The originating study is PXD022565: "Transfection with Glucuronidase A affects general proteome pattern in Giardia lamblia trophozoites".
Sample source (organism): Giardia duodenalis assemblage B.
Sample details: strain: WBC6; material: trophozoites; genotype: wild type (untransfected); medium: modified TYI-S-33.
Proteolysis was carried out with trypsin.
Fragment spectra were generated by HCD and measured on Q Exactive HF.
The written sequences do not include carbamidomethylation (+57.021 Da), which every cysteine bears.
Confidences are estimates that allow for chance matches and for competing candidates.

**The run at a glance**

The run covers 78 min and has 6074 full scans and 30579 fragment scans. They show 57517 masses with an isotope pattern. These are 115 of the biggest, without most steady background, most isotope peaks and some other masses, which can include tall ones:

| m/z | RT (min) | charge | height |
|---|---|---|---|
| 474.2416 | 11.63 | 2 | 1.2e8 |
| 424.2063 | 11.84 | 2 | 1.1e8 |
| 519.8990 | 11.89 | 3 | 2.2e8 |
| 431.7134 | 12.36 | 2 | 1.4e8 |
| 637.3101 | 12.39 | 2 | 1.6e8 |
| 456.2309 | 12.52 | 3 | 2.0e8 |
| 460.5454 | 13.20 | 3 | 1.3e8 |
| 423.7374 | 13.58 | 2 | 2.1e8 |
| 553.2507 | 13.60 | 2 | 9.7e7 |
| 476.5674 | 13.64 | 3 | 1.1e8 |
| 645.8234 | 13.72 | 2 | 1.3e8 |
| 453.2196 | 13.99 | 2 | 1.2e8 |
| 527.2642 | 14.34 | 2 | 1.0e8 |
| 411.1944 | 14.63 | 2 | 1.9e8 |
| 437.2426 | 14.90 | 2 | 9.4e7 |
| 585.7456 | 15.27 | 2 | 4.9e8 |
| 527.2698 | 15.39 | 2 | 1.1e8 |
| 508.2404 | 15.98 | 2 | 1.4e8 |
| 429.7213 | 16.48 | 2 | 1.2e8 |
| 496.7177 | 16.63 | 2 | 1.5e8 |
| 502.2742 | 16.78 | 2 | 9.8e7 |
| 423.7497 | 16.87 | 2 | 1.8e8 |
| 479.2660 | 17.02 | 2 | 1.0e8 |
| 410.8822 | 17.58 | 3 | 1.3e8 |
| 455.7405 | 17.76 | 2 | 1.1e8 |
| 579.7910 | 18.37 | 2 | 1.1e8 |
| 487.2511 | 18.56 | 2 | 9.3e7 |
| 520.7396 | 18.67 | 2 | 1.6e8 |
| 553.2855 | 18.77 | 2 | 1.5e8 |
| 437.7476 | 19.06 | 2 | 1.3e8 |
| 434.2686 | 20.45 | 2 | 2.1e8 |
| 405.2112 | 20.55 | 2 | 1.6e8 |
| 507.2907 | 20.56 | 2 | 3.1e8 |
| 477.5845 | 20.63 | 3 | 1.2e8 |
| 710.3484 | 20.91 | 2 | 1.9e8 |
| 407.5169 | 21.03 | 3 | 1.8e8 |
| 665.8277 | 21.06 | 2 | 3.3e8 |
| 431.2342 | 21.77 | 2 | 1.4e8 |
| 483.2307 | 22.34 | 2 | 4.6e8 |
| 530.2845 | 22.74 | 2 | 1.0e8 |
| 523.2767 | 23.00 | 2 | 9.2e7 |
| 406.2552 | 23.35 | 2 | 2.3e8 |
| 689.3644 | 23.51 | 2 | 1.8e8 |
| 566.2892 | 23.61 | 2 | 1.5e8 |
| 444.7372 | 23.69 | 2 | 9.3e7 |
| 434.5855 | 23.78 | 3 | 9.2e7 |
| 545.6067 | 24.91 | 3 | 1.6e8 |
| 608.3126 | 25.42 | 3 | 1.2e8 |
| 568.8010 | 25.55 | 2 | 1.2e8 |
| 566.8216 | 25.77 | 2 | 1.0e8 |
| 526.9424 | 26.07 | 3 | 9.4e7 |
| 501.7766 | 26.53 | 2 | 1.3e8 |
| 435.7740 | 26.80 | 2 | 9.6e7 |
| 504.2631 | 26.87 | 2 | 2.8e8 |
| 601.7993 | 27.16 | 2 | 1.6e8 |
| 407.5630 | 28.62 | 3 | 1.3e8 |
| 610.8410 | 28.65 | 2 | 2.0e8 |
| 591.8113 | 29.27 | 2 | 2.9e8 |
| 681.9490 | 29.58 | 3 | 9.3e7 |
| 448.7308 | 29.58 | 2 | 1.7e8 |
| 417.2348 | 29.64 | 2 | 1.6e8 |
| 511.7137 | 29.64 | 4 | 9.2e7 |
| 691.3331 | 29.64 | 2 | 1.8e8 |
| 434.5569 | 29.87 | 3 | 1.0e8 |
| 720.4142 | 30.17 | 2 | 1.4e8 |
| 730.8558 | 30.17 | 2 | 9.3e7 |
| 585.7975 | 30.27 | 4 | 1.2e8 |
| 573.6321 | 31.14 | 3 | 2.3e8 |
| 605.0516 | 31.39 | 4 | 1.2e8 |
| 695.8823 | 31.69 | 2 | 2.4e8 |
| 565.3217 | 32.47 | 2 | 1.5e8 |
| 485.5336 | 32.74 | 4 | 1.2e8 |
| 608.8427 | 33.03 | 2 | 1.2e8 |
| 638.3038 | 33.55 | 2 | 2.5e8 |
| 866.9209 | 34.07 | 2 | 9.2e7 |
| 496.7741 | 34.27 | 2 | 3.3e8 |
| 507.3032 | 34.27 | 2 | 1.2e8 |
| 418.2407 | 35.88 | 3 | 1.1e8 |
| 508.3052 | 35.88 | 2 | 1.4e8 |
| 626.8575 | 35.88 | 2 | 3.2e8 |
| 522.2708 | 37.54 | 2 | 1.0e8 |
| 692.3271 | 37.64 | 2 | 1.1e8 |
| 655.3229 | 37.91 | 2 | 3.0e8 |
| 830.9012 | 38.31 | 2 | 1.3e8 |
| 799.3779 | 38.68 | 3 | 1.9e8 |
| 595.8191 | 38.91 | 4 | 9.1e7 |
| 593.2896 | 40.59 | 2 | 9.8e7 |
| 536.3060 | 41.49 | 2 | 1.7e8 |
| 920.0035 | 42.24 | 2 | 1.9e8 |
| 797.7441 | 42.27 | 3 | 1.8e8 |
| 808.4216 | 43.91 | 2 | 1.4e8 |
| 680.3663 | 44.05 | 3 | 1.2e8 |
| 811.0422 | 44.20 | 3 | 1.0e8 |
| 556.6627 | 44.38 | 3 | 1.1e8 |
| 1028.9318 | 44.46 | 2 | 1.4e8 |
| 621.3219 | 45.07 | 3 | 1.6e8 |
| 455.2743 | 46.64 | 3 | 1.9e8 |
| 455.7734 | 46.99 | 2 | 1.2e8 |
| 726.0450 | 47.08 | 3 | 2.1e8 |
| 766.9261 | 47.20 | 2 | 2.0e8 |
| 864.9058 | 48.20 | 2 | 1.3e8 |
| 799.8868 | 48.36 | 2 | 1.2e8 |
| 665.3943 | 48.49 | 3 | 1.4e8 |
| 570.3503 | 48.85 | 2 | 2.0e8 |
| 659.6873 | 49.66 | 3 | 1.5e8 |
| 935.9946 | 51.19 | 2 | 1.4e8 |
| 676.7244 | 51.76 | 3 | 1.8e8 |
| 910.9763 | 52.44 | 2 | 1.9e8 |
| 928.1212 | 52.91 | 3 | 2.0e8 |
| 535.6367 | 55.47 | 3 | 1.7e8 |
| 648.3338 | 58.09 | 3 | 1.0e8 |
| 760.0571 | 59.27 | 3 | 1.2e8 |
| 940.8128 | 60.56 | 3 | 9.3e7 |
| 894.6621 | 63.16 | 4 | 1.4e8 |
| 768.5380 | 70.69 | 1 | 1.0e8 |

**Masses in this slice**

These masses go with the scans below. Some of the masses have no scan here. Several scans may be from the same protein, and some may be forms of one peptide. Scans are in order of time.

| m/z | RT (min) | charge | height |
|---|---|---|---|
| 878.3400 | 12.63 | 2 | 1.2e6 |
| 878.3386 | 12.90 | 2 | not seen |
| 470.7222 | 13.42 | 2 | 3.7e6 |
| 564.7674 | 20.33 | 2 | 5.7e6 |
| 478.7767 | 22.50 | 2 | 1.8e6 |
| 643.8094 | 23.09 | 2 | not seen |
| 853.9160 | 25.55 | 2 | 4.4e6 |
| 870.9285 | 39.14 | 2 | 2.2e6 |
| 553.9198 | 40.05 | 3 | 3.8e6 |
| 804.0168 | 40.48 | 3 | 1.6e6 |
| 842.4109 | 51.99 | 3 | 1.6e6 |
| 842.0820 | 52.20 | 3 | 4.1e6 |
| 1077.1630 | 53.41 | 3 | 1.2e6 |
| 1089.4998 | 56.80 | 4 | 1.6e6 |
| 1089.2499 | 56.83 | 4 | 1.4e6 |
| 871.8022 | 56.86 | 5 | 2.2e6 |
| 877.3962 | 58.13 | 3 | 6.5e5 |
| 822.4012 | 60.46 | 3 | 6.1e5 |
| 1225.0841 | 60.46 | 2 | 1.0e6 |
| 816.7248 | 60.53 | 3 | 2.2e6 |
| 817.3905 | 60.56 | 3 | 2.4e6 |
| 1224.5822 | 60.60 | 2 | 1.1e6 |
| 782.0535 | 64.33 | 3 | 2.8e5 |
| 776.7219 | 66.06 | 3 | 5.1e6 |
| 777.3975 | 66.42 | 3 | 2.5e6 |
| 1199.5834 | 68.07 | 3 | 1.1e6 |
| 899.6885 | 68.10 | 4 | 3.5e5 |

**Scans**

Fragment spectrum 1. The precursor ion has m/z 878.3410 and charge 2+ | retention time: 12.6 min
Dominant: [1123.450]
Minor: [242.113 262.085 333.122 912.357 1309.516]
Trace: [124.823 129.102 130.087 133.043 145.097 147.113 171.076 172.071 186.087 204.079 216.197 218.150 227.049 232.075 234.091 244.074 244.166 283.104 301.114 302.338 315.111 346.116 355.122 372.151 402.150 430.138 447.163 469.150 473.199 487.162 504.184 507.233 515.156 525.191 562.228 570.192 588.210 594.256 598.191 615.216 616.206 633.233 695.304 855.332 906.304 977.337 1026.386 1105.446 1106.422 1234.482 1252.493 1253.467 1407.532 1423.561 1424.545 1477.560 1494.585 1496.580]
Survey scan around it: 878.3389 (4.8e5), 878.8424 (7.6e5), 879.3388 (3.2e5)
Peak labels:
- 1123.450: y10
- 262.085: b2
- 1309.516: y12
- 333.122: b3
- 912.357: y8
- 616.206: b6-NH3
- 1423.561: y13
- 1106.422: y10-NH3
- 1494.585: y14
- 615.216: b6-H2O
- 594.256: y5
- 695.304: y6
- 562.228: y10^2
- 234.091: a2
- 447.163: b4
- 218.150: y2
- 633.233: b6
- 487.162: b5-NH3
- 1105.446: y10-H2O
- 504.184: b5
- 346.116: internal CAN
- 1252.493: y11
- 147.113: y1
- 129.102: y1-H2O
- 232.075: internal CA
- 855.332: y7
- 1026.386: y9
- 301.114: internal NGE
- 1477.560: y14-NH3
- 133.043: imm(C(cam))
- 372.151: internal ANGE
- 186.087: internal AN
- 430.138: b4-NH3
- 315.111: b3-H2O
- 1234.482: y11-H2O
- 172.071: internal NG
- 204.079: internal CA-CO
- 244.074: b2-H2O
- 283.104: internal NGE-H2O
- 130.087: y1-NH3
Sequence: TCANGEPNGCTSCEAK (confidence 99%)

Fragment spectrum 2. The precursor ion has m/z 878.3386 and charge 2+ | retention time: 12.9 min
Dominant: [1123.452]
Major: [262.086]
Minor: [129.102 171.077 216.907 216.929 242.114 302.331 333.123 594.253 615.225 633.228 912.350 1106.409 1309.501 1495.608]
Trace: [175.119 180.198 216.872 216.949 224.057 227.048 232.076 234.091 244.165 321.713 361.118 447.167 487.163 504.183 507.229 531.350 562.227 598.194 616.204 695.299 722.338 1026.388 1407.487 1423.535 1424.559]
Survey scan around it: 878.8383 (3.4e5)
Same precursor as scan 1 and at about the same time. The peaks in common include scan 1's y5, y6, y8, y9, y10, y10^2, y12 and y13.
Peak labels:
- 1123.452: y10
- 262.086: b2
- 333.123: b3
- 912.350: y8
- 1309.501: y12
- 594.253: y5
- 1106.409: y10-NH3
- 615.225: b6-H2O
- 129.102: y1-H2O
- 633.228: b6
- 562.227: y10^2
- 447.167: b4
- 695.299: y6
- 234.091: a2
- 616.204: b6-NH3
- 487.163: b5-NH3
- 1423.535: y13
- 232.076: internal CA
- 1026.388: y9
- 507.229: y4
- 504.183: b5
- 361.118: internal CEA
Sequence: TCANGEPNGCTSCEAK (confidence 99%)

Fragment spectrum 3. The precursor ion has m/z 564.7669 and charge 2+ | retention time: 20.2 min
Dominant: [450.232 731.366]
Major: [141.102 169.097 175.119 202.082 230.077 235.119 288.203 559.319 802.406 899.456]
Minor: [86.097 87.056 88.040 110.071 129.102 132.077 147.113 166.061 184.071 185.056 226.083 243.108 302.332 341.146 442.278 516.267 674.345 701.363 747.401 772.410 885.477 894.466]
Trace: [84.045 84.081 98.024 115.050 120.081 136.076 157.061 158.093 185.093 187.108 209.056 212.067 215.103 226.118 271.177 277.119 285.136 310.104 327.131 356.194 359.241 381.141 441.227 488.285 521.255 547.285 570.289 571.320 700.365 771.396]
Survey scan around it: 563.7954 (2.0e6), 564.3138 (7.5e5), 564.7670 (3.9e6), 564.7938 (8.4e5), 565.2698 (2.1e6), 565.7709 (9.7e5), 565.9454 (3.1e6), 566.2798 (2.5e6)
Peak labels:
- 450.232: y9^2
- 731.366: y7
- 899.456: y9
- 802.406: y8
- 175.119: y1
- 141.102: internal PA-CO
- 230.077: b2
- 169.097: internal PA
- 288.203: y2
- 559.319: y5
- 202.082: a2
- 86.097: imm(L/I)
- 87.056: a1
- 88.040: imm(D)
- 674.345: y6
- 341.146: internal DPAG
- 488.285: y4
- 327.131: b3
- 359.241: y3
- 158.093: y1-NH3
- 310.104: b3-NH3
- 226.118: internal PAG
- 212.067: b2-H2O
- 84.045: imm(E-H2O)
- 271.177: y2-NH3
- 381.141: b4-NH3
- 441.227: y9-H2O^2
Sequence: NDPAGDAEALR (confidence 99%)

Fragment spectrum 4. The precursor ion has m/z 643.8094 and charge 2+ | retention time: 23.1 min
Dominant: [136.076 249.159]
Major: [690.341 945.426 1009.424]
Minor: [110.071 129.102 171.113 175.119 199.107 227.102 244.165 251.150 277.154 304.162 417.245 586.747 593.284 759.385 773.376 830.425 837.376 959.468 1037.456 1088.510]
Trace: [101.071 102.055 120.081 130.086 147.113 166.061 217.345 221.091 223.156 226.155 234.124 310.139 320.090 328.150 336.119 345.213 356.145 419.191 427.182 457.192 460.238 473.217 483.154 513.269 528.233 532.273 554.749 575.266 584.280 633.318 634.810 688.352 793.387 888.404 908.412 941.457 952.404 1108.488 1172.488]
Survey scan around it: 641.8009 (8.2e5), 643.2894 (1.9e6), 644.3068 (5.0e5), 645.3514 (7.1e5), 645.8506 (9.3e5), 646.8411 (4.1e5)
Peak labels:
- 199.107: b2
- 593.284: y11^2
- 244.165: y2
- 171.113: a2
- 830.425: y8
- 959.468: y9
- 129.102: y1-H2O
- 759.385: y7
- 1088.510: y10
- 688.352: y6
- 345.213: y3
- 147.113: y1
- 328.150: b3
- 575.266: y5
- 356.145: internal PEE
- 460.238: y4
- 102.055: imm(E)
- 634.810: precursor-H2O^2
- 457.192: b4
- 310.139: b3-H2O
- 427.182: internal PEEA
- 584.280: y11-H2O^2
- 226.155: y2-H2O
- 941.457: y9-H2O
- 528.233: b5
- 130.086: y1-NH3
Sequence: TPEEAALDDTPK (confidence 99%)
Probable co-eluting peptide: IYGDM(ox)GTDIER [z=2] - y1 175.119, b2 277.154, y2 304.162, y3 417.245, y4 532.273, y5 633.318, y6 690.341, y7 837.376, y8 952.404, y9 1009.424, y10 1172.488

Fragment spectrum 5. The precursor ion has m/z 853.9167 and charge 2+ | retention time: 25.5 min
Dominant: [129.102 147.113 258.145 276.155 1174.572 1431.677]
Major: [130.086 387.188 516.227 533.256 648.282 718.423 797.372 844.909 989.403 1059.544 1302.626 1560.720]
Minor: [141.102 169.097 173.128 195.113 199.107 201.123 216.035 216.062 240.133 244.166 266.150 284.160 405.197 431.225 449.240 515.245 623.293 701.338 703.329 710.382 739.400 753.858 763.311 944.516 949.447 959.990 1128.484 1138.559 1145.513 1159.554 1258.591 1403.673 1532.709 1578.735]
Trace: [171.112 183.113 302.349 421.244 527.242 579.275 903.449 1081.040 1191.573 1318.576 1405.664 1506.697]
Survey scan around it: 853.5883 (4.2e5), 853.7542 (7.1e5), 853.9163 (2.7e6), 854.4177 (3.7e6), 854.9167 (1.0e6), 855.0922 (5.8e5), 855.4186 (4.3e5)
Peak labels:
- 1174.572: b10
- 147.113: y1
- 258.145: y2-H2O
- 276.155: y2
- 129.102: y1-H2O
- 1431.677: b12
- 1059.544: b9
- 648.282: y5
- 130.086: y1-NH3
- 1560.720: b13
- 533.256: y4
- 844.909: precursor-H2O^2
- 718.423: b6
- 989.403: y8
- 797.372: y13^2
- 387.188: y3-H2O
- 1302.626: b11
- 516.227: y4-NH3
- 284.160: b3-H2O
- 1403.673: a12
- 201.123: b2
- 515.245: y4-H2O
- 944.516: b8
- 405.197: y3
- 1145.513: y9
- 753.858: y12^2
- 173.128: a2
- 431.225: b4-H2O
- 1128.484: y9-NH3
- 763.311: y6
- 449.240: b4
- 1258.591: y10
- 703.329: y11^2
- 1405.664: y11
- 421.244: a4
- 183.113: b2-H2O
- 579.275: b10-NH3^2
- 1506.697: y12
Sequence: ISTFIRPEDDQEEK (confidence 99%)

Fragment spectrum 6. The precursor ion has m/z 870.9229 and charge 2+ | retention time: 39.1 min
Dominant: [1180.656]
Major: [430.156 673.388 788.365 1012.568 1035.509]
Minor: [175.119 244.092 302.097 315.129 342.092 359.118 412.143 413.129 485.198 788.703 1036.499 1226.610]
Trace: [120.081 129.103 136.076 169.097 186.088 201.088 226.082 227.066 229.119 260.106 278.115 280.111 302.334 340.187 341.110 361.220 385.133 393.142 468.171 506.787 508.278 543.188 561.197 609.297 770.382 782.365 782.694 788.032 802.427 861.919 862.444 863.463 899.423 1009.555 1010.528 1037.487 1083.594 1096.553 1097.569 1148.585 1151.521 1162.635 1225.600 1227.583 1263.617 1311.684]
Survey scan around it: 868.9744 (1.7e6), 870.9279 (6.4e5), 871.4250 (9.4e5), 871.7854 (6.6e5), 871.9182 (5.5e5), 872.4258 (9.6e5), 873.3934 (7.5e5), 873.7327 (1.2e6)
Peak labels:
- 1180.656: y12
- 1012.568: y10
- 430.156: b4
- 673.388: y7
- 413.129: b4-NH3
- 244.092: b2
- 359.118: b3
- 412.143: b4-H2O
- 342.092: b3-NH3
- 302.097: internal DDA
- 506.787: y10^2
- 129.103: y1-H2O
- 561.197: b5
- 1083.594: y11
- 1311.684: y13
- 543.188: b5-H2O
- 340.187: internal PLE
- 508.278: internal PAPLE
- 802.427: y8
- 226.082: b2-H2O
- 861.919: precursor-H2O^2
- 169.097: internal PA
- 227.066: b2-NH3
- 341.110: b3-H2O
- 1162.635: y12-H2O
Sequence: QDDAMPAPLEPLSSAAK (confidence 90%)
Probable co-eluting peptide: AENYDIPTIDYAEAR [z=2] - y1 175.119, b2 201.088, b3 315.129, y5 609.297, y9 1035.509, y11 1263.617

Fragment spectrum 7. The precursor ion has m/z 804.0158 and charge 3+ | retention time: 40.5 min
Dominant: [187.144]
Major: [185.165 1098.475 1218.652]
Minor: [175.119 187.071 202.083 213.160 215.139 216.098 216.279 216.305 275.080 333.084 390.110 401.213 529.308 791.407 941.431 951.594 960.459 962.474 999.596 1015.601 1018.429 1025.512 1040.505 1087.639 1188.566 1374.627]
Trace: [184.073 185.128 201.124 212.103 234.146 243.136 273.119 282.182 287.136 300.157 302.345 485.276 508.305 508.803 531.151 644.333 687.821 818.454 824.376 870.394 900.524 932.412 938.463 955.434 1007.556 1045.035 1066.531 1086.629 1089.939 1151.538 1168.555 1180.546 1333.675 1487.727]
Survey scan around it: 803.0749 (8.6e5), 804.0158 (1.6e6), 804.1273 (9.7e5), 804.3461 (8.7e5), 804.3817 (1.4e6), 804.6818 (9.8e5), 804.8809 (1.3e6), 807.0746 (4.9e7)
Peak labels:
- 187.144: a2
- 529.308: y4
- 1374.627: y11
- 401.213: y3
- 187.071: internal GE
- 215.139: b2
- 1188.566: y9
- 1018.429: y17^2
- 1025.512: y8
- 175.119: y1
- 791.407: y6
- 333.084: internal CGD
- 824.376: y13^2
- 938.463: y7
- 687.821: y11^2
- 1487.727: y12
- 932.412: y15^2
- 287.136: y2-NH3
- 300.157: internal LGE
- 644.333: y5
- 1089.939: y18-NH3^2
Sequence: TICGDSECLGEYSFFDKPER (confidence 99%)
Probable co-eluting peptide: NCDPNGPLMLYVSK [z=2] - y2 234.146, b2 275.080, b3 390.110, y9 1007.556, y11 1218.652, y12 1333.675

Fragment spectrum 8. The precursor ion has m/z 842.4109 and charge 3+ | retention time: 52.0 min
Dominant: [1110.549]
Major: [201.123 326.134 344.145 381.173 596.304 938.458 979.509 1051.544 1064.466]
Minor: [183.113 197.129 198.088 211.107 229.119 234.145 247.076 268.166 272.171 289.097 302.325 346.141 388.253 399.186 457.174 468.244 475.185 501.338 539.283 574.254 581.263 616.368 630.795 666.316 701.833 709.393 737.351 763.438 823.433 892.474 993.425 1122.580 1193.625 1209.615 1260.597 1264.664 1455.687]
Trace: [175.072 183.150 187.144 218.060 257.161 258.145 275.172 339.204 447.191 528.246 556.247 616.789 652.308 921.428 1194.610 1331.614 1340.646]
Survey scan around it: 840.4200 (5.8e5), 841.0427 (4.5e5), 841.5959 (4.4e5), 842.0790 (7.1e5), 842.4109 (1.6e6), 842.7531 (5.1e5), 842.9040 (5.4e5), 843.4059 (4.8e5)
Peak labels:
- 1064.466: b11
- 938.458: y9
- 596.304: y6
- 1051.544: y10
- 1122.580: y11
- 701.833: b15^2
- 268.166: internal VAP
- 468.244: y4
- 823.433: y8
- 1455.687: b16-H2O
- 666.316: b14^2
- 993.425: b10
- 709.393: y7
- 234.145: y2
- 1193.625: y12
- 1264.664: y13
- 1260.597: b13
- 630.795: b13^2
- 581.263: b12^2
- 737.351: b16^2
- 539.283: y5
- 339.204: internal APVA
- 1331.614: b14
- 175.072: b2
- 921.428: y9-NH3
Sequence: SSSSSFSSHVAPVAAALDNLGASFSK isolated at M+1 (confidence 90%)

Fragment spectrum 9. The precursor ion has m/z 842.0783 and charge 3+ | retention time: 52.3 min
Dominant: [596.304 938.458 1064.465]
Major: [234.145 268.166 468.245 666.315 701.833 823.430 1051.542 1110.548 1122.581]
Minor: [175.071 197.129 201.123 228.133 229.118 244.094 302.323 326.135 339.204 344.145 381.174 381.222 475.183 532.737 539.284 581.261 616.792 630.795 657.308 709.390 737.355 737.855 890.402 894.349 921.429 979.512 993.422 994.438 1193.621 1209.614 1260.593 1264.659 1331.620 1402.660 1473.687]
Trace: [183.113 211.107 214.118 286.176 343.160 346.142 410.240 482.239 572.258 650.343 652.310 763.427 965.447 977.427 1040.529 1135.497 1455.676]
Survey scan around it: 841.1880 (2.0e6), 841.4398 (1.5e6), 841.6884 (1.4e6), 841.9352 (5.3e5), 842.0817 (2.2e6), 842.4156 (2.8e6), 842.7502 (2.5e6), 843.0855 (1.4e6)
Peak labels:
- 938.458: y9
- 1064.465: b11
- 596.304: y6
- 1051.542: y10
- 666.315: b14^2
- 268.166: internal VAP
- 468.245: y4
- 823.430: y8
- 1122.581: y11
- 701.833: b15^2
- 234.145: y2
- 197.129: internal PV
- 581.261: b12^2
- 993.422: b10
- 1193.621: y12
- 709.390: y7
- 201.123: internal LD-CO
- 1260.593: b13
- 1264.659: y13
- 630.795: b13^2
- 1331.620: b14
- 539.284: y5
- 657.308: b14-H2O^2
- 339.204: internal APVA
- 175.071: b2
- 921.429: y9-NH3
- 1473.687: b16
- 244.094: b3-H2O
- 228.133: internal NL
- 737.855: b16^2 M+1
- 737.355: b16^2
- 229.118: internal LD
- 894.349: b9
- 1402.660: b15
- 532.737: b11^2
- 1455.676: b16-H2O
- 410.240: internal PVAAA
- 343.160: internal LDN
- 214.118: internal AAA
- 572.258: b12-H2O^2
Sequence: SSSSSFSSHVAPVAAALDNLGASFSK (confidence 99%)

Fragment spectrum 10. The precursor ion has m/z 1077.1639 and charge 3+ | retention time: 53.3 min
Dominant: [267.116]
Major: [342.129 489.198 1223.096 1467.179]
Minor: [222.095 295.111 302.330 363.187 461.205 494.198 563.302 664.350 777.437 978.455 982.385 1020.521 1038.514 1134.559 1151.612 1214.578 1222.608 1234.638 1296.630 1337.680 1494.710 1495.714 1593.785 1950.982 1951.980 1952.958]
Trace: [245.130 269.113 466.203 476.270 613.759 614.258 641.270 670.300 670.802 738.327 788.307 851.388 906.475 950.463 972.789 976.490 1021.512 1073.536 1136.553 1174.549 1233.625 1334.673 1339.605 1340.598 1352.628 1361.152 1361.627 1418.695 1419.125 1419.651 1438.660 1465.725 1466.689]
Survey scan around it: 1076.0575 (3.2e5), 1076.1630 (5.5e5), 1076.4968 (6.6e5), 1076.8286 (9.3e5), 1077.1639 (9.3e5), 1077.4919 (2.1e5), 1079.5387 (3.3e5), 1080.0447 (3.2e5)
Peak labels:
- 267.116: a2
- 342.129: internal PDE
- 489.198: internal PDEF
- 1467.179: b26-H2O^2
- 1134.559: y10
- 363.187: y3
- 1951.980: y17 M+1
- 295.111: b2
- 1222.608: y22^2
- 1495.714: y13 M+1
- 494.198: internal PSDGH
- 1593.785: y14
- 1494.710: y13
- 563.302: y5
- 664.350: y6
- 461.205: internal EFPS
- 777.437: y7
- 1234.638: y11 M+1
- 1020.521: y9
- 1950.982: y17
- 1334.673: y12
- 906.475: y8
- 1233.625: y11
- 1466.689: y26^2
- 476.270: y4
Sequence: MYPDEFPSDGHPFIVCTVNNELTSLSEK isolated at M+3 (confidence 99%)

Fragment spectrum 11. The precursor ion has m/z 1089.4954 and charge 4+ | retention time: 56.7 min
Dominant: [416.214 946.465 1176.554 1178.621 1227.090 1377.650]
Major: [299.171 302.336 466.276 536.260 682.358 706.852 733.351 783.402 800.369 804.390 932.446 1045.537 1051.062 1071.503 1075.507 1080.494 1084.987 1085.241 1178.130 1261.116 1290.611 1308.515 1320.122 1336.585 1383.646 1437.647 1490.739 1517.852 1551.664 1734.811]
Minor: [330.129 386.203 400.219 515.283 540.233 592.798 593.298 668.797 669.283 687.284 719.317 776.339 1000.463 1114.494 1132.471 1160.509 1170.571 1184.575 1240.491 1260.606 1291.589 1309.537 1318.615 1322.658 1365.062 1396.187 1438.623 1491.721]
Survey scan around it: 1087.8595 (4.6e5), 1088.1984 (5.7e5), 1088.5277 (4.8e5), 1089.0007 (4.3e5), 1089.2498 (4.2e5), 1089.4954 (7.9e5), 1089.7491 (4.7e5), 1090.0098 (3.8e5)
Peak labels:
- 1176.554: y9
- 1227.090: b23^2
- 946.465: y7
- 783.402: y6
- 1071.503: b11
- 1336.585: y10
- 299.171: b3
- 1075.507: y8
- 1437.647: y11
- 466.276: y3
- 1551.664: y12
- 1308.515: y20^2
- 1320.122: b24^2
- 682.358: y5
- 536.260: b11^2
- 706.852: b14^2
- 1365.062: y21^2
- 593.298: b12^2 M+1
- 1184.575: b12
- 776.339: y12^2
- 386.203: b4
- 668.797: y10^2
- 719.317: y11^2
- 1000.463: b10
- 592.798: b12^2
Sequence: NALSGKNDEAALIDLVIHCSSEDWYNTCTEYTTDYKR isolated at M+2 (confidence 98%)

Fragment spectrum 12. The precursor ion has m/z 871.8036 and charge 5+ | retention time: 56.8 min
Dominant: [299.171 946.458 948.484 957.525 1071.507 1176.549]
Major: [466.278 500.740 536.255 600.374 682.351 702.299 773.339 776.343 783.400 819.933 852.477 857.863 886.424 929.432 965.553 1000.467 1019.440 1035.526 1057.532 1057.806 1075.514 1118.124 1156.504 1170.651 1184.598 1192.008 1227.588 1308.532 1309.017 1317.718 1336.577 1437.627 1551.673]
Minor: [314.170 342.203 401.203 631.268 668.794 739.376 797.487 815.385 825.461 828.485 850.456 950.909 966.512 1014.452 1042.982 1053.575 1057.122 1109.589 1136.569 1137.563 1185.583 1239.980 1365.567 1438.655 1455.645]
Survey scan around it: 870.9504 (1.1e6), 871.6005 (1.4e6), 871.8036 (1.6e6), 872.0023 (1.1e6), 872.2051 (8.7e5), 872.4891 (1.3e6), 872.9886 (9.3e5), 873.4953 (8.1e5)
Peak labels:
- 1071.507: b11
- 299.171: b3
- 1176.549: y9
- 946.458: y7
- 1336.577: y10
- 783.400: y6
- 1075.514: y8
- 1437.627: y11
- 1551.673: y12
- 929.432: b9
- 466.278: y3
- 500.740: b10^2
- 1000.467: b10
- 857.863: y13^2
- 536.255: b11^2
- 776.343: y12^2
- 682.351: y5
- 1184.598: b12
- 1308.532: y20^2
- 1019.440: y24^3
- 342.203: internal LID
- 1239.980: y19^2
- 950.909: y14^2
- 1057.122: y25^3
- 668.794: y10^2
Sequence: NALSGKNDEAALIDLVIHCSSEDWYNTCTEYTTDYKR isolated at M+2 (confidence 99%)

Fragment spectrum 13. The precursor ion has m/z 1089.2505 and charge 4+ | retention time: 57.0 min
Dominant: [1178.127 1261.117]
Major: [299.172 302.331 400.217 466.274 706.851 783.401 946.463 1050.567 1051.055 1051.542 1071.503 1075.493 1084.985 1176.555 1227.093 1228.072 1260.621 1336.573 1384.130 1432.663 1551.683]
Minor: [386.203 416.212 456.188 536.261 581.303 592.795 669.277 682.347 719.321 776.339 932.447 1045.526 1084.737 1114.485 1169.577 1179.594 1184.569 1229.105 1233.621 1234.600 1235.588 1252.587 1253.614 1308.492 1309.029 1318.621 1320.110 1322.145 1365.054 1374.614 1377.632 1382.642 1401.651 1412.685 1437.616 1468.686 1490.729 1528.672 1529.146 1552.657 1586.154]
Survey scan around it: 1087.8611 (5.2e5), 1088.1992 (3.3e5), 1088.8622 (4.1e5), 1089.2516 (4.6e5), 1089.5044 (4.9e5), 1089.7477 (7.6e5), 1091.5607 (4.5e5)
Peak labels:
- 946.463: y7
- 1176.555: y9
- 1227.093: b23^2
- 783.401: y6
- 1084.985: precursor-NH3^4 M+1
- 1551.683: y12
- 1336.573: y10
- 299.172: b3
- 1071.503: b11
- 1075.493: y8
- 706.851: b14^2
- 466.274: y3
- 1084.737: precursor-NH3^4
- 682.347: y5
- 1184.569: b12
- 592.795: b12^2
- 1437.616: y11
- 719.321: y11^2
- 1169.577: b22^2
- 1320.110: b24^2
- 536.261: b11^2
- 386.203: b4
- 581.303: y4
- 1412.685: b14
- 1528.672: y24^2
- 1365.054: y21^2
- 1401.651: b25^2
- 776.339: y12^2
Sequence: NALSGKNDEAALIDLVIHCSSEDWYNTCTEYTTDYKR isolated at M+1 (confidence 98%)

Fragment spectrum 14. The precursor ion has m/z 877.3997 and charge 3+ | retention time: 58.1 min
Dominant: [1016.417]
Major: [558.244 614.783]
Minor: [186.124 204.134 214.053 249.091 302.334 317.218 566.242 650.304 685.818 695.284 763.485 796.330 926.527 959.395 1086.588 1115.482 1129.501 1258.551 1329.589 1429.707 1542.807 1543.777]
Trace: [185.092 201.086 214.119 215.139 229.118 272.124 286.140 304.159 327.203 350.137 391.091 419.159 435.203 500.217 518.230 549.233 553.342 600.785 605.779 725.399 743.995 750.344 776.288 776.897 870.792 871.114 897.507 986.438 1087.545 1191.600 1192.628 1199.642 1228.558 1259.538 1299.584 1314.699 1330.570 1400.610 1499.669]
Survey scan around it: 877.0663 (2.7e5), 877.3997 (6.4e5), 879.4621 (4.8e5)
Peak labels:
- 1016.417: y8
- 558.244: b10^2
- 614.783: b11^2
- 1129.501: y9
- 650.304: b12^2
- 1115.482: b10
- 959.395: y7
- 796.330: y6
- 1258.551: y10
- 695.284: y5
- 1329.589: y11
- 566.242: y4
- 685.818: b13^2
- 750.344: b14^2
- 1228.558: b11
- 1499.669: b14
- 549.233: b10-H2O^2
- 435.203: y3
- 1299.584: b12
- 986.438: b9
- 201.086: internal AE
- 272.124: internal AAE
- 776.288: b7
- 391.091: b3
- 304.159: y2
- 1400.610: y12
- 605.779: b11-H2O^2
Sequence: CDDAGRTPLELAAELGYTEMMER isolated at M+2 (confidence 99%)

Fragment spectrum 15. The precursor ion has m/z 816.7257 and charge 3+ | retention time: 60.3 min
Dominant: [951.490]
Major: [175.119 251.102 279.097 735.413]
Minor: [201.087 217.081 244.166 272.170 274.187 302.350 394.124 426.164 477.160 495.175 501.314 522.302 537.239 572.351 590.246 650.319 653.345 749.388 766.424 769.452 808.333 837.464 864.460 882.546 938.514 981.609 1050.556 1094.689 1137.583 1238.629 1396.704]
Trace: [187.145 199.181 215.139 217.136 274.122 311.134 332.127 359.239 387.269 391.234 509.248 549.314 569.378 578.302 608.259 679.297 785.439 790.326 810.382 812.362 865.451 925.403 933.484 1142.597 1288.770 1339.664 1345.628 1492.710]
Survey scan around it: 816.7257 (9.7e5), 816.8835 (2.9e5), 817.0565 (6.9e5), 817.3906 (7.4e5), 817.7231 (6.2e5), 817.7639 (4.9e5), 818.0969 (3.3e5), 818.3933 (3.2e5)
Peak labels:
- 951.490: y8
- 251.102: a2
- 735.413: y6
- 175.119: y1
- 279.097: b2
- 477.160: b4-H2O
- 572.351: y5
- 1050.556: y9
- 1137.583: y10
- 864.460: y7
- 495.175: b4
- 1396.704: y13
- 217.081: internal DT
- 394.124: b3
- 501.314: y4
- 274.187: y2
- 590.246: b5-H2O
- 1238.629: y11
- 201.087: internal AE
- 808.333: b7
- 187.145: internal TI-CO
- 332.127: internal AEM
- 1339.664: y12
- 608.259: b5
- 679.297: b6
- 790.326: b7-H2O
- 933.484: y8-H2O
- 215.139: internal TI
- 387.269: y3
Sequence: DYDTIAEMLGTTSVSEYANIVR (confidence 99%)

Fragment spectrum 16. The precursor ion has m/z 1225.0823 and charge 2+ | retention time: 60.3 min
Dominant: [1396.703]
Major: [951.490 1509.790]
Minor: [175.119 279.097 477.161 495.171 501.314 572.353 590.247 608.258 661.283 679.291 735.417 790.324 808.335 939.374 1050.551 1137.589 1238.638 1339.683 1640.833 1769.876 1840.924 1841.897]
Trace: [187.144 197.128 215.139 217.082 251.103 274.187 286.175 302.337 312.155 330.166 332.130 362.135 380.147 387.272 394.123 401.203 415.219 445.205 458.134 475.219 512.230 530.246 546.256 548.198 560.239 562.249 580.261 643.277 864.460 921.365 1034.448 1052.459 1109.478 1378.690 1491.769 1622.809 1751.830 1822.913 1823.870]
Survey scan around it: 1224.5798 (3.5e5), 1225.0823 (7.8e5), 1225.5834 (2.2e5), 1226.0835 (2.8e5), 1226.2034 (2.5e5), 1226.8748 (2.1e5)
Peak labels:
- 1396.703: y13
- 951.490: y8
- 1509.790: y14
- 1137.589: y10
- 1238.638: y11
- 477.161: b4-H2O
- 1339.683: y12
- 1640.833: y15
- 495.171: b4
- 1840.924: y17
- 590.247: b5-H2O
- 808.335: b7
- 735.417: y6
- 1769.876: y16
- 175.119: y1
- 279.097: b2
- 1050.551: y9
- 501.314: y4
- 939.374: b8
- 572.353: y5
- 790.324: b7-H2O
- 679.291: b6
- 661.283: b6-H2O
- 608.258: b5
- 1378.690: y13-H2O
- 274.187: y2
- 921.365: b8-H2O
- 251.103: a2
- 864.460: y7
- 217.082: internal DT
- 394.123: b3
- 387.272: y3
- 1052.459: b9
- 380.147: internal YDT
- 332.130: internal AEM
- 401.203: internal DTIA
- 362.135: internal YDT-H2O
- 1491.769: y14-H2O
- 580.261: a5
- 312.155: internal DTI-H2O
- 1034.448: b9-H2O
- 215.139: internal TI
- 1109.478: b10
- 1622.809: y15-H2O
- 1822.913: y17-H2O
- 330.166: internal DTI
- 415.219: internal TIAE
- 187.144: internal TI-CO
- 286.175: internal TIA
- 1823.870: y17-NH3
- 197.128: internal TI-H2O
Sequence: DYDTIAEMLGTTSVSEYANIVR isolated at M+1 (confidence 99%)

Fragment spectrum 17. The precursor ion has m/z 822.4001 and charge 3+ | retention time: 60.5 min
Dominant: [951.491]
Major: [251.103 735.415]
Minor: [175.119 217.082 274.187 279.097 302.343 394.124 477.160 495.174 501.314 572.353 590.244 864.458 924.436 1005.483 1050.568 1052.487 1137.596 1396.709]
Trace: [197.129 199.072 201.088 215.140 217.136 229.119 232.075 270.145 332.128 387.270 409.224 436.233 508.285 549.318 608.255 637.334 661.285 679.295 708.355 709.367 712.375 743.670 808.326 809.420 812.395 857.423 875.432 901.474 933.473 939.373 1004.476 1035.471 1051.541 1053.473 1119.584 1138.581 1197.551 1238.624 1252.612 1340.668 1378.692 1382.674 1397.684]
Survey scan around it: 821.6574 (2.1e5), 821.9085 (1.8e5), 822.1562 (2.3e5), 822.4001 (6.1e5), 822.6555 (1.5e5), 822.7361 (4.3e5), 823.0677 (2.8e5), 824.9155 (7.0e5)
Peak labels:
- 951.491: y8
- 251.103: a2
- 735.415: y6
- 279.097: b2
- 572.353: y5
- 477.160: b4-H2O
- 495.174: b4
- 1137.596: y10
- 864.458: y7
- 175.119: y1
- 1050.568: y9
- 1396.709: y13
- 501.314: y4
- 274.187: y2
- 590.244: b5-H2O
- 394.124: b3
- 217.082: internal DT
- 608.255: b5
- 1238.624: y11
- 661.285: b6-H2O
- 215.140: internal TI
- 679.295: b6
- 201.088: internal AE
- 1119.584: y10-H2O
- 933.473: y8-H2O
- 387.270: y3
- 199.072: internal DT-H2O
- 197.129: internal TI-H2O
- 1378.692: y13-H2O
Sequence: DYDTIAEM(ox)LGTTSVSEYANIVR isolated at M+1 (confidence 90%)

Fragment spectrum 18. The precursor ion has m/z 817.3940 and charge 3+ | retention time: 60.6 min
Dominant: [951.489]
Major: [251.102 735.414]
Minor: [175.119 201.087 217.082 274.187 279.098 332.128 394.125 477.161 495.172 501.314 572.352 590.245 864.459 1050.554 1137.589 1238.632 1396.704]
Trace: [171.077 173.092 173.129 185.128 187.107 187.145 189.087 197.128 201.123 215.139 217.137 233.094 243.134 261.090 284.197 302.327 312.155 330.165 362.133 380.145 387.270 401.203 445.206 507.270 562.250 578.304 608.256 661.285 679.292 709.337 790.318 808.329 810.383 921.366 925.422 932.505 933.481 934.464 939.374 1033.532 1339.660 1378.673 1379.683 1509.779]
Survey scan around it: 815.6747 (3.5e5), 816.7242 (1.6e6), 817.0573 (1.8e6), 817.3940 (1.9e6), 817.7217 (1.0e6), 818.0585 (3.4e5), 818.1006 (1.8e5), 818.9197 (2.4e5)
Peak labels:
- 951.489: y8
- 251.102: a2
- 735.414: y6
- 477.161: b4-H2O
- 279.098: b2
- 572.352: y5
- 495.172: b4
- 864.459: y7
- 1137.589: y10
- 1050.554: y9
- 175.119: y1
- 217.082: internal DT
- 501.314: y4
- 1396.704: y13
- 394.125: b3
- 274.187: y2
- 590.245: b5-H2O
- 332.128: internal AEM
- 1238.632: y11
- 201.087: internal AE
- 187.145: internal TI-CO
- 215.139: internal TI
- 608.256: b5
- 808.329: b7
- 189.087: internal TS
- 933.481: y8-H2O
- 661.285: b6-H2O
- 197.128: internal TI-H2O
- 1379.683: y13-NH3
- 934.464: y8-NH3
- 387.270: y3
- 312.155: internal DTI-H2O
- 233.094: internal EM-CO
- 380.145: internal YDT
- 679.292: b6
- 261.090: internal EM
- 187.107: internal SV
- 1033.532: y9-NH3
- 939.374: b8
- 362.133: internal YDT-H2O
- 401.203: internal DTIA
- 790.318: b7-H2O
- 185.128: internal IA
- 171.077: internal TS-H2O
- 921.366: b8-H2O
- 1509.779: y14
- 173.092: internal AE-CO
- 330.165: internal DTI
Sequence: DYDTIAEMLGTTSVSEYANIVR isolated at M+2 (confidence 99%)

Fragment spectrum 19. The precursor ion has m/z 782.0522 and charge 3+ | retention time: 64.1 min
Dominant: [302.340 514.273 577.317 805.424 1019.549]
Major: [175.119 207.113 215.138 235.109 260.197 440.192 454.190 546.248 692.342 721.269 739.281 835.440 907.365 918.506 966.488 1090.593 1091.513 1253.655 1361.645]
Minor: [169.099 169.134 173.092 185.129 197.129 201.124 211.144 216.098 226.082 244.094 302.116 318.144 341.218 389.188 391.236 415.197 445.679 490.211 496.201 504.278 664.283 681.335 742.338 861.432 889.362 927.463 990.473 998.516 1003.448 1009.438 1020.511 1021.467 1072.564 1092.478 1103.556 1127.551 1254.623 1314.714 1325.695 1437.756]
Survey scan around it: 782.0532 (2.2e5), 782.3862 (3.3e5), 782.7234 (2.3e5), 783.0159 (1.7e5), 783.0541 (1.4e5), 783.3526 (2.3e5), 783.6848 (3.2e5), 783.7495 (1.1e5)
Peak labels:
- 805.424: y6
- 1019.549: y8
- 577.317: y4
- 1090.593: y9
- 907.365: b8
- 546.248: b10^2
- 1253.655: y10
- 918.506: y7
- 207.113: internal AY-CO
- 721.269: b6-H2O
- 692.342: y5
- 454.190: b8^2
- 235.109: internal AY
- 260.197: y2
- 739.281: b6
- 215.138: internal TL
- 391.236: y3
- 415.197: internal LDW
- 226.082: b2-H2O
- 244.094: b2
- 216.098: a2
- 889.362: b8-H2O
- 197.129: internal TL-H2O
- 185.129: internal AI
- 445.679: b8-NH3^2
- 1437.756: y12
- 173.092: internal AT
- 664.283: internal PM(ox)HNPA
Sequence: ENPM(ox)HNPAIAYATLLDWMLK (confidence 98%)

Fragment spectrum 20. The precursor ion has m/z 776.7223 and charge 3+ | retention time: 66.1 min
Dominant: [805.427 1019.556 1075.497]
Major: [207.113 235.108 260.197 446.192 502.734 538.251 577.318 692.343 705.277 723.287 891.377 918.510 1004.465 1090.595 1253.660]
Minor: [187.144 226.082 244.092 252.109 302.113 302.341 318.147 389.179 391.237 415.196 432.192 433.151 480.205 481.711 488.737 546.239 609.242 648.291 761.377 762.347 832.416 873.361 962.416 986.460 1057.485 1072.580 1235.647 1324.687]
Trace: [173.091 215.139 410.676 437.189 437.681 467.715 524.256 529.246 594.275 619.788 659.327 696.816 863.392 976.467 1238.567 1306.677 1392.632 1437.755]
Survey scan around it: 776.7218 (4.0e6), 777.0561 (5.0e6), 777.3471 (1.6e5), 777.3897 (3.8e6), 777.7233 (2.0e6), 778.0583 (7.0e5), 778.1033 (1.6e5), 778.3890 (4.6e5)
Relative to scan 19, this peptide measures about 15.99 Da lighter. The peaks in common include that scan's y3, y4, y5, y6, y7, y8, y9 and y10. Moved by the same mass, divided by the ion's charge: that scan's b6 to 723.287, b8 to 891.377, b8^2 to 446.192, b10^2 to 538.251.
Peak labels:
- 805.427: y6
- 1019.556: y8
- 1075.497: b10
- 891.377: b8
- 577.318: y4
- 1090.595: y9
- 692.343: y5
- 723.287: b6
- 705.277: b6-H2O
- 207.113: internal AY-CO
- 918.510: y7
- 1004.465: b9
- 538.251: b10^2
- 446.192: b8^2
- 235.108: internal AY
- 260.197: y2
- 502.734: b9^2
- 1253.660: y10
- 873.361: b8-H2O
- 391.237: y3
- 648.291: internal PMHNPA
- 1324.687: y11
- 244.092: b2
- 480.205: internal NPMH
- 226.082: b2-H2O
- 415.196: internal LDW
- 302.113: internal DW
- 187.144: internal TL-CO
- 433.151: internal DWM
- 546.239: internal LDWM
- 1057.485: b10-H2O
- 609.242: b5
- 1072.580: y9-H2O
- 1235.647: y10-H2O
- 252.109: internal HN
- 976.467: a9
- 215.139: internal TL
- 1306.677: y11-H2O
- 1392.632: b13-H2O
- 437.681: b8-NH3^2
- 437.189: b8-H2O^2
- 1238.567: b11
- 410.676: b7^2
- 696.816: b13-H2O^2
- 529.246: b10-H2O^2
- 619.788: b11^2
- 173.091: internal AT
Sequence: ENPMHNPAIAYATLLDWMLK (confidence 99%)

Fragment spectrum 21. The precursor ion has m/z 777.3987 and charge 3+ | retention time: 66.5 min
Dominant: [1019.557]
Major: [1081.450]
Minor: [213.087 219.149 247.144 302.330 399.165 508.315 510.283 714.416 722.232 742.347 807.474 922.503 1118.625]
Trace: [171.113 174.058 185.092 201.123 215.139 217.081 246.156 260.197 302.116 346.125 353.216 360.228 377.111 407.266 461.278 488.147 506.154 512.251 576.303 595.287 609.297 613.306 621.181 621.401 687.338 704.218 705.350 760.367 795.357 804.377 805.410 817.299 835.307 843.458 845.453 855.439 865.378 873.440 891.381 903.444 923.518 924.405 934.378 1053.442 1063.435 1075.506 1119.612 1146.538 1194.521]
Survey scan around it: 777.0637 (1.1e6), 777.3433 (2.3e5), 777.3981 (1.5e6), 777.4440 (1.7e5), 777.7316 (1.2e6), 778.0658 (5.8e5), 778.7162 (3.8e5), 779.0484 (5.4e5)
Peak labels: -
Sequence: unknown

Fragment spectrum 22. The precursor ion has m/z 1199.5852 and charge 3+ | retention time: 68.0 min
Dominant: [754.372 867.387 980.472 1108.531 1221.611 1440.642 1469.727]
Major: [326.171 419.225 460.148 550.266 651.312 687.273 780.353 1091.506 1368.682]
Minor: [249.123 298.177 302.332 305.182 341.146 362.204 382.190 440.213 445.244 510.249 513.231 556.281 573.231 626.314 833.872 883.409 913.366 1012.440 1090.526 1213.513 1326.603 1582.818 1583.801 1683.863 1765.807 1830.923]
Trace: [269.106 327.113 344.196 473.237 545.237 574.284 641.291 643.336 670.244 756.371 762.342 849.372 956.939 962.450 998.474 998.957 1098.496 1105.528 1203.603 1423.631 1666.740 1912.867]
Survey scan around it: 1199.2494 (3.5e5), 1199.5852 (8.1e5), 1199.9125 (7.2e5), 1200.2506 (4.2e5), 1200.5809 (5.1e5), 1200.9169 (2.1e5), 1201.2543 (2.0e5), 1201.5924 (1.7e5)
Peak labels:
- 867.387: y9
- 754.372: b6
- 1221.611: y12
- 1469.727: y14
- 1440.642: b12
- 1108.531: y11
- 980.472: y10
- 1368.682: y13
- 419.225: y5
- 687.273: internal PSCDIN
- 651.312: y7
- 326.171: internal PEV
- 780.353: y8
- 460.148: internal PSCD
- 1091.506: y11-NH3
- 550.266: y6
- 1326.603: b11
- 362.204: y4
- 626.314: b5
- 1582.818: y15
- 1830.923: y17
- 382.190: b3
- 1683.863: y16
- 513.231: b4
- 1765.807: b15
- 573.231: internal PSCDI
- 249.123: internal FT
- 1213.513: b10
- 883.409: b15^2
- 1090.526: y11-H2O
- 833.872: b14^2
- 341.146: internal NPE
- 440.213: internal DINP
- 510.249: internal HMLQ
- 305.182: y3
- 849.372: y9-H2O
- 1666.740: b14
- 998.957: b17-NH3^2
- 956.939: b16^2
- 574.284: internal PEVFT
- 344.196: y4-H2O
- 1912.867: b16
- 269.106: internal MH
- 473.237: internal PEVF
- 762.342: y8-H2O
- 1098.496: b9
- 1203.603: y12-H2O
- 1105.528: b19-H2O^2
Sequence: LMHMLQPSCDINPEVFTLTFIQLSETMGGASK isolated at M+1 (confidence 99%)

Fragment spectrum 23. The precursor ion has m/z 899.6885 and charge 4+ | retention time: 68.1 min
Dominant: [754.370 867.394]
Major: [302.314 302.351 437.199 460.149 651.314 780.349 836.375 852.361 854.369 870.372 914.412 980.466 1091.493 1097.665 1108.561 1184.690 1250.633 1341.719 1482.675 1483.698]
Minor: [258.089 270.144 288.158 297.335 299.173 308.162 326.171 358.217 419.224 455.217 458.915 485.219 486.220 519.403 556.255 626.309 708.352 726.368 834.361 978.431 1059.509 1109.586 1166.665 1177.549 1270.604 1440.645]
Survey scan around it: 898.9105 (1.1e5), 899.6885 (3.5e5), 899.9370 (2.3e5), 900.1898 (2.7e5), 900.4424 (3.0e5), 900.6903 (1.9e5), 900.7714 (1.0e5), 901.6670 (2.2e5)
Peak labels:
- 867.394: y9
- 754.370: b6
- 980.466: y10
- 780.349: y8
- 651.314: y7
- 460.149: internal PSCD
- 1091.493: y11-NH3
- 1440.645: b12
- 419.224: y5
- 726.368: y14-H2O^2
- 288.158: y3-NH3
- 626.309: b5
- 326.171: internal PEV
Sequence: LMHMLQPSCDINPEVFTLTFIQLSETMGGASK (confidence 90%)

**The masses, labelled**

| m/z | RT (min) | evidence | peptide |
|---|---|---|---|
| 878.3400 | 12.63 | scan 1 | TCANGEPNGCTSCEAK |
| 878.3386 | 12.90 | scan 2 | TCANGEPNGCTSCEAK |
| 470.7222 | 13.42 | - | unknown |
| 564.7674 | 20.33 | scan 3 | NDPAGDAEALR |
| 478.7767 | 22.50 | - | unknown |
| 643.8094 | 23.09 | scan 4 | TPEEAALDDTPK |
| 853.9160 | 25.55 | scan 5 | ISTFIRPEDDQEEK |
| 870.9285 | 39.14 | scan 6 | QDDAMPAPLEPLSSAAK |
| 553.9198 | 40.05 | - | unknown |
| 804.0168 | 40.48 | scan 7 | TICGDSECLGEYSFFDKPER |
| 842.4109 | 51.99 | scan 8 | SSSSSFSSHVAPVAAALDNLGASFSK isolated at M+1 |
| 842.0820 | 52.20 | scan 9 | SSSSSFSSHVAPVAAALDNLGASFSK |
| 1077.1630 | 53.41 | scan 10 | MYPDEFPSDGHPFIVCTVNNELTSLSEK isolated at M+3 |
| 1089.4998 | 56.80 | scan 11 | NALSGKNDEAALIDLVIHCSSEDWYNTCTEYTTDYKR isolated at M+2 |
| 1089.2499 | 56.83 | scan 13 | NALSGKNDEAALIDLVIHCSSEDWYNTCTEYTTDYKR isolated at M+1 |
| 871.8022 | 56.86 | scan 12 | NALSGKNDEAALIDLVIHCSSEDWYNTCTEYTTDYKR isolated at M+2 |
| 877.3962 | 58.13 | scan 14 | CDDAGRTPLELAAELGYTEMMER isolated at M+2 |
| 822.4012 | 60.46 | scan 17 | DYDTIAEM(ox)LGTTSVSEYANIVR isolated at M+1 |
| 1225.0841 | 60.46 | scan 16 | DYDTIAEMLGTTSVSEYANIVR isolated at M+1 |
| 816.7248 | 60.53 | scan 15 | DYDTIAEMLGTTSVSEYANIVR |
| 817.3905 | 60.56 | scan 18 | DYDTIAEMLGTTSVSEYANIVR isolated at M+2 |
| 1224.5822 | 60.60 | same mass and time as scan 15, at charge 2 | DYDTIAEMLGTTSVSEYANIVR |
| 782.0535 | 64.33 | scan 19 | ENPM(ox)HNPAIAYATLLDWMLK |
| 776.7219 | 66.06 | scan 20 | ENPMHNPAIAYATLLDWMLK |
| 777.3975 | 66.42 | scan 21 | unknown |
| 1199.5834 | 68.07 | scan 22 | LMHMLQPSCDINPEVFTLTFIQLSETMGGASK isolated at M+1 |
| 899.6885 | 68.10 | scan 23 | LMHMLQPSCDINPEVFTLTFIQLSETMGGASK |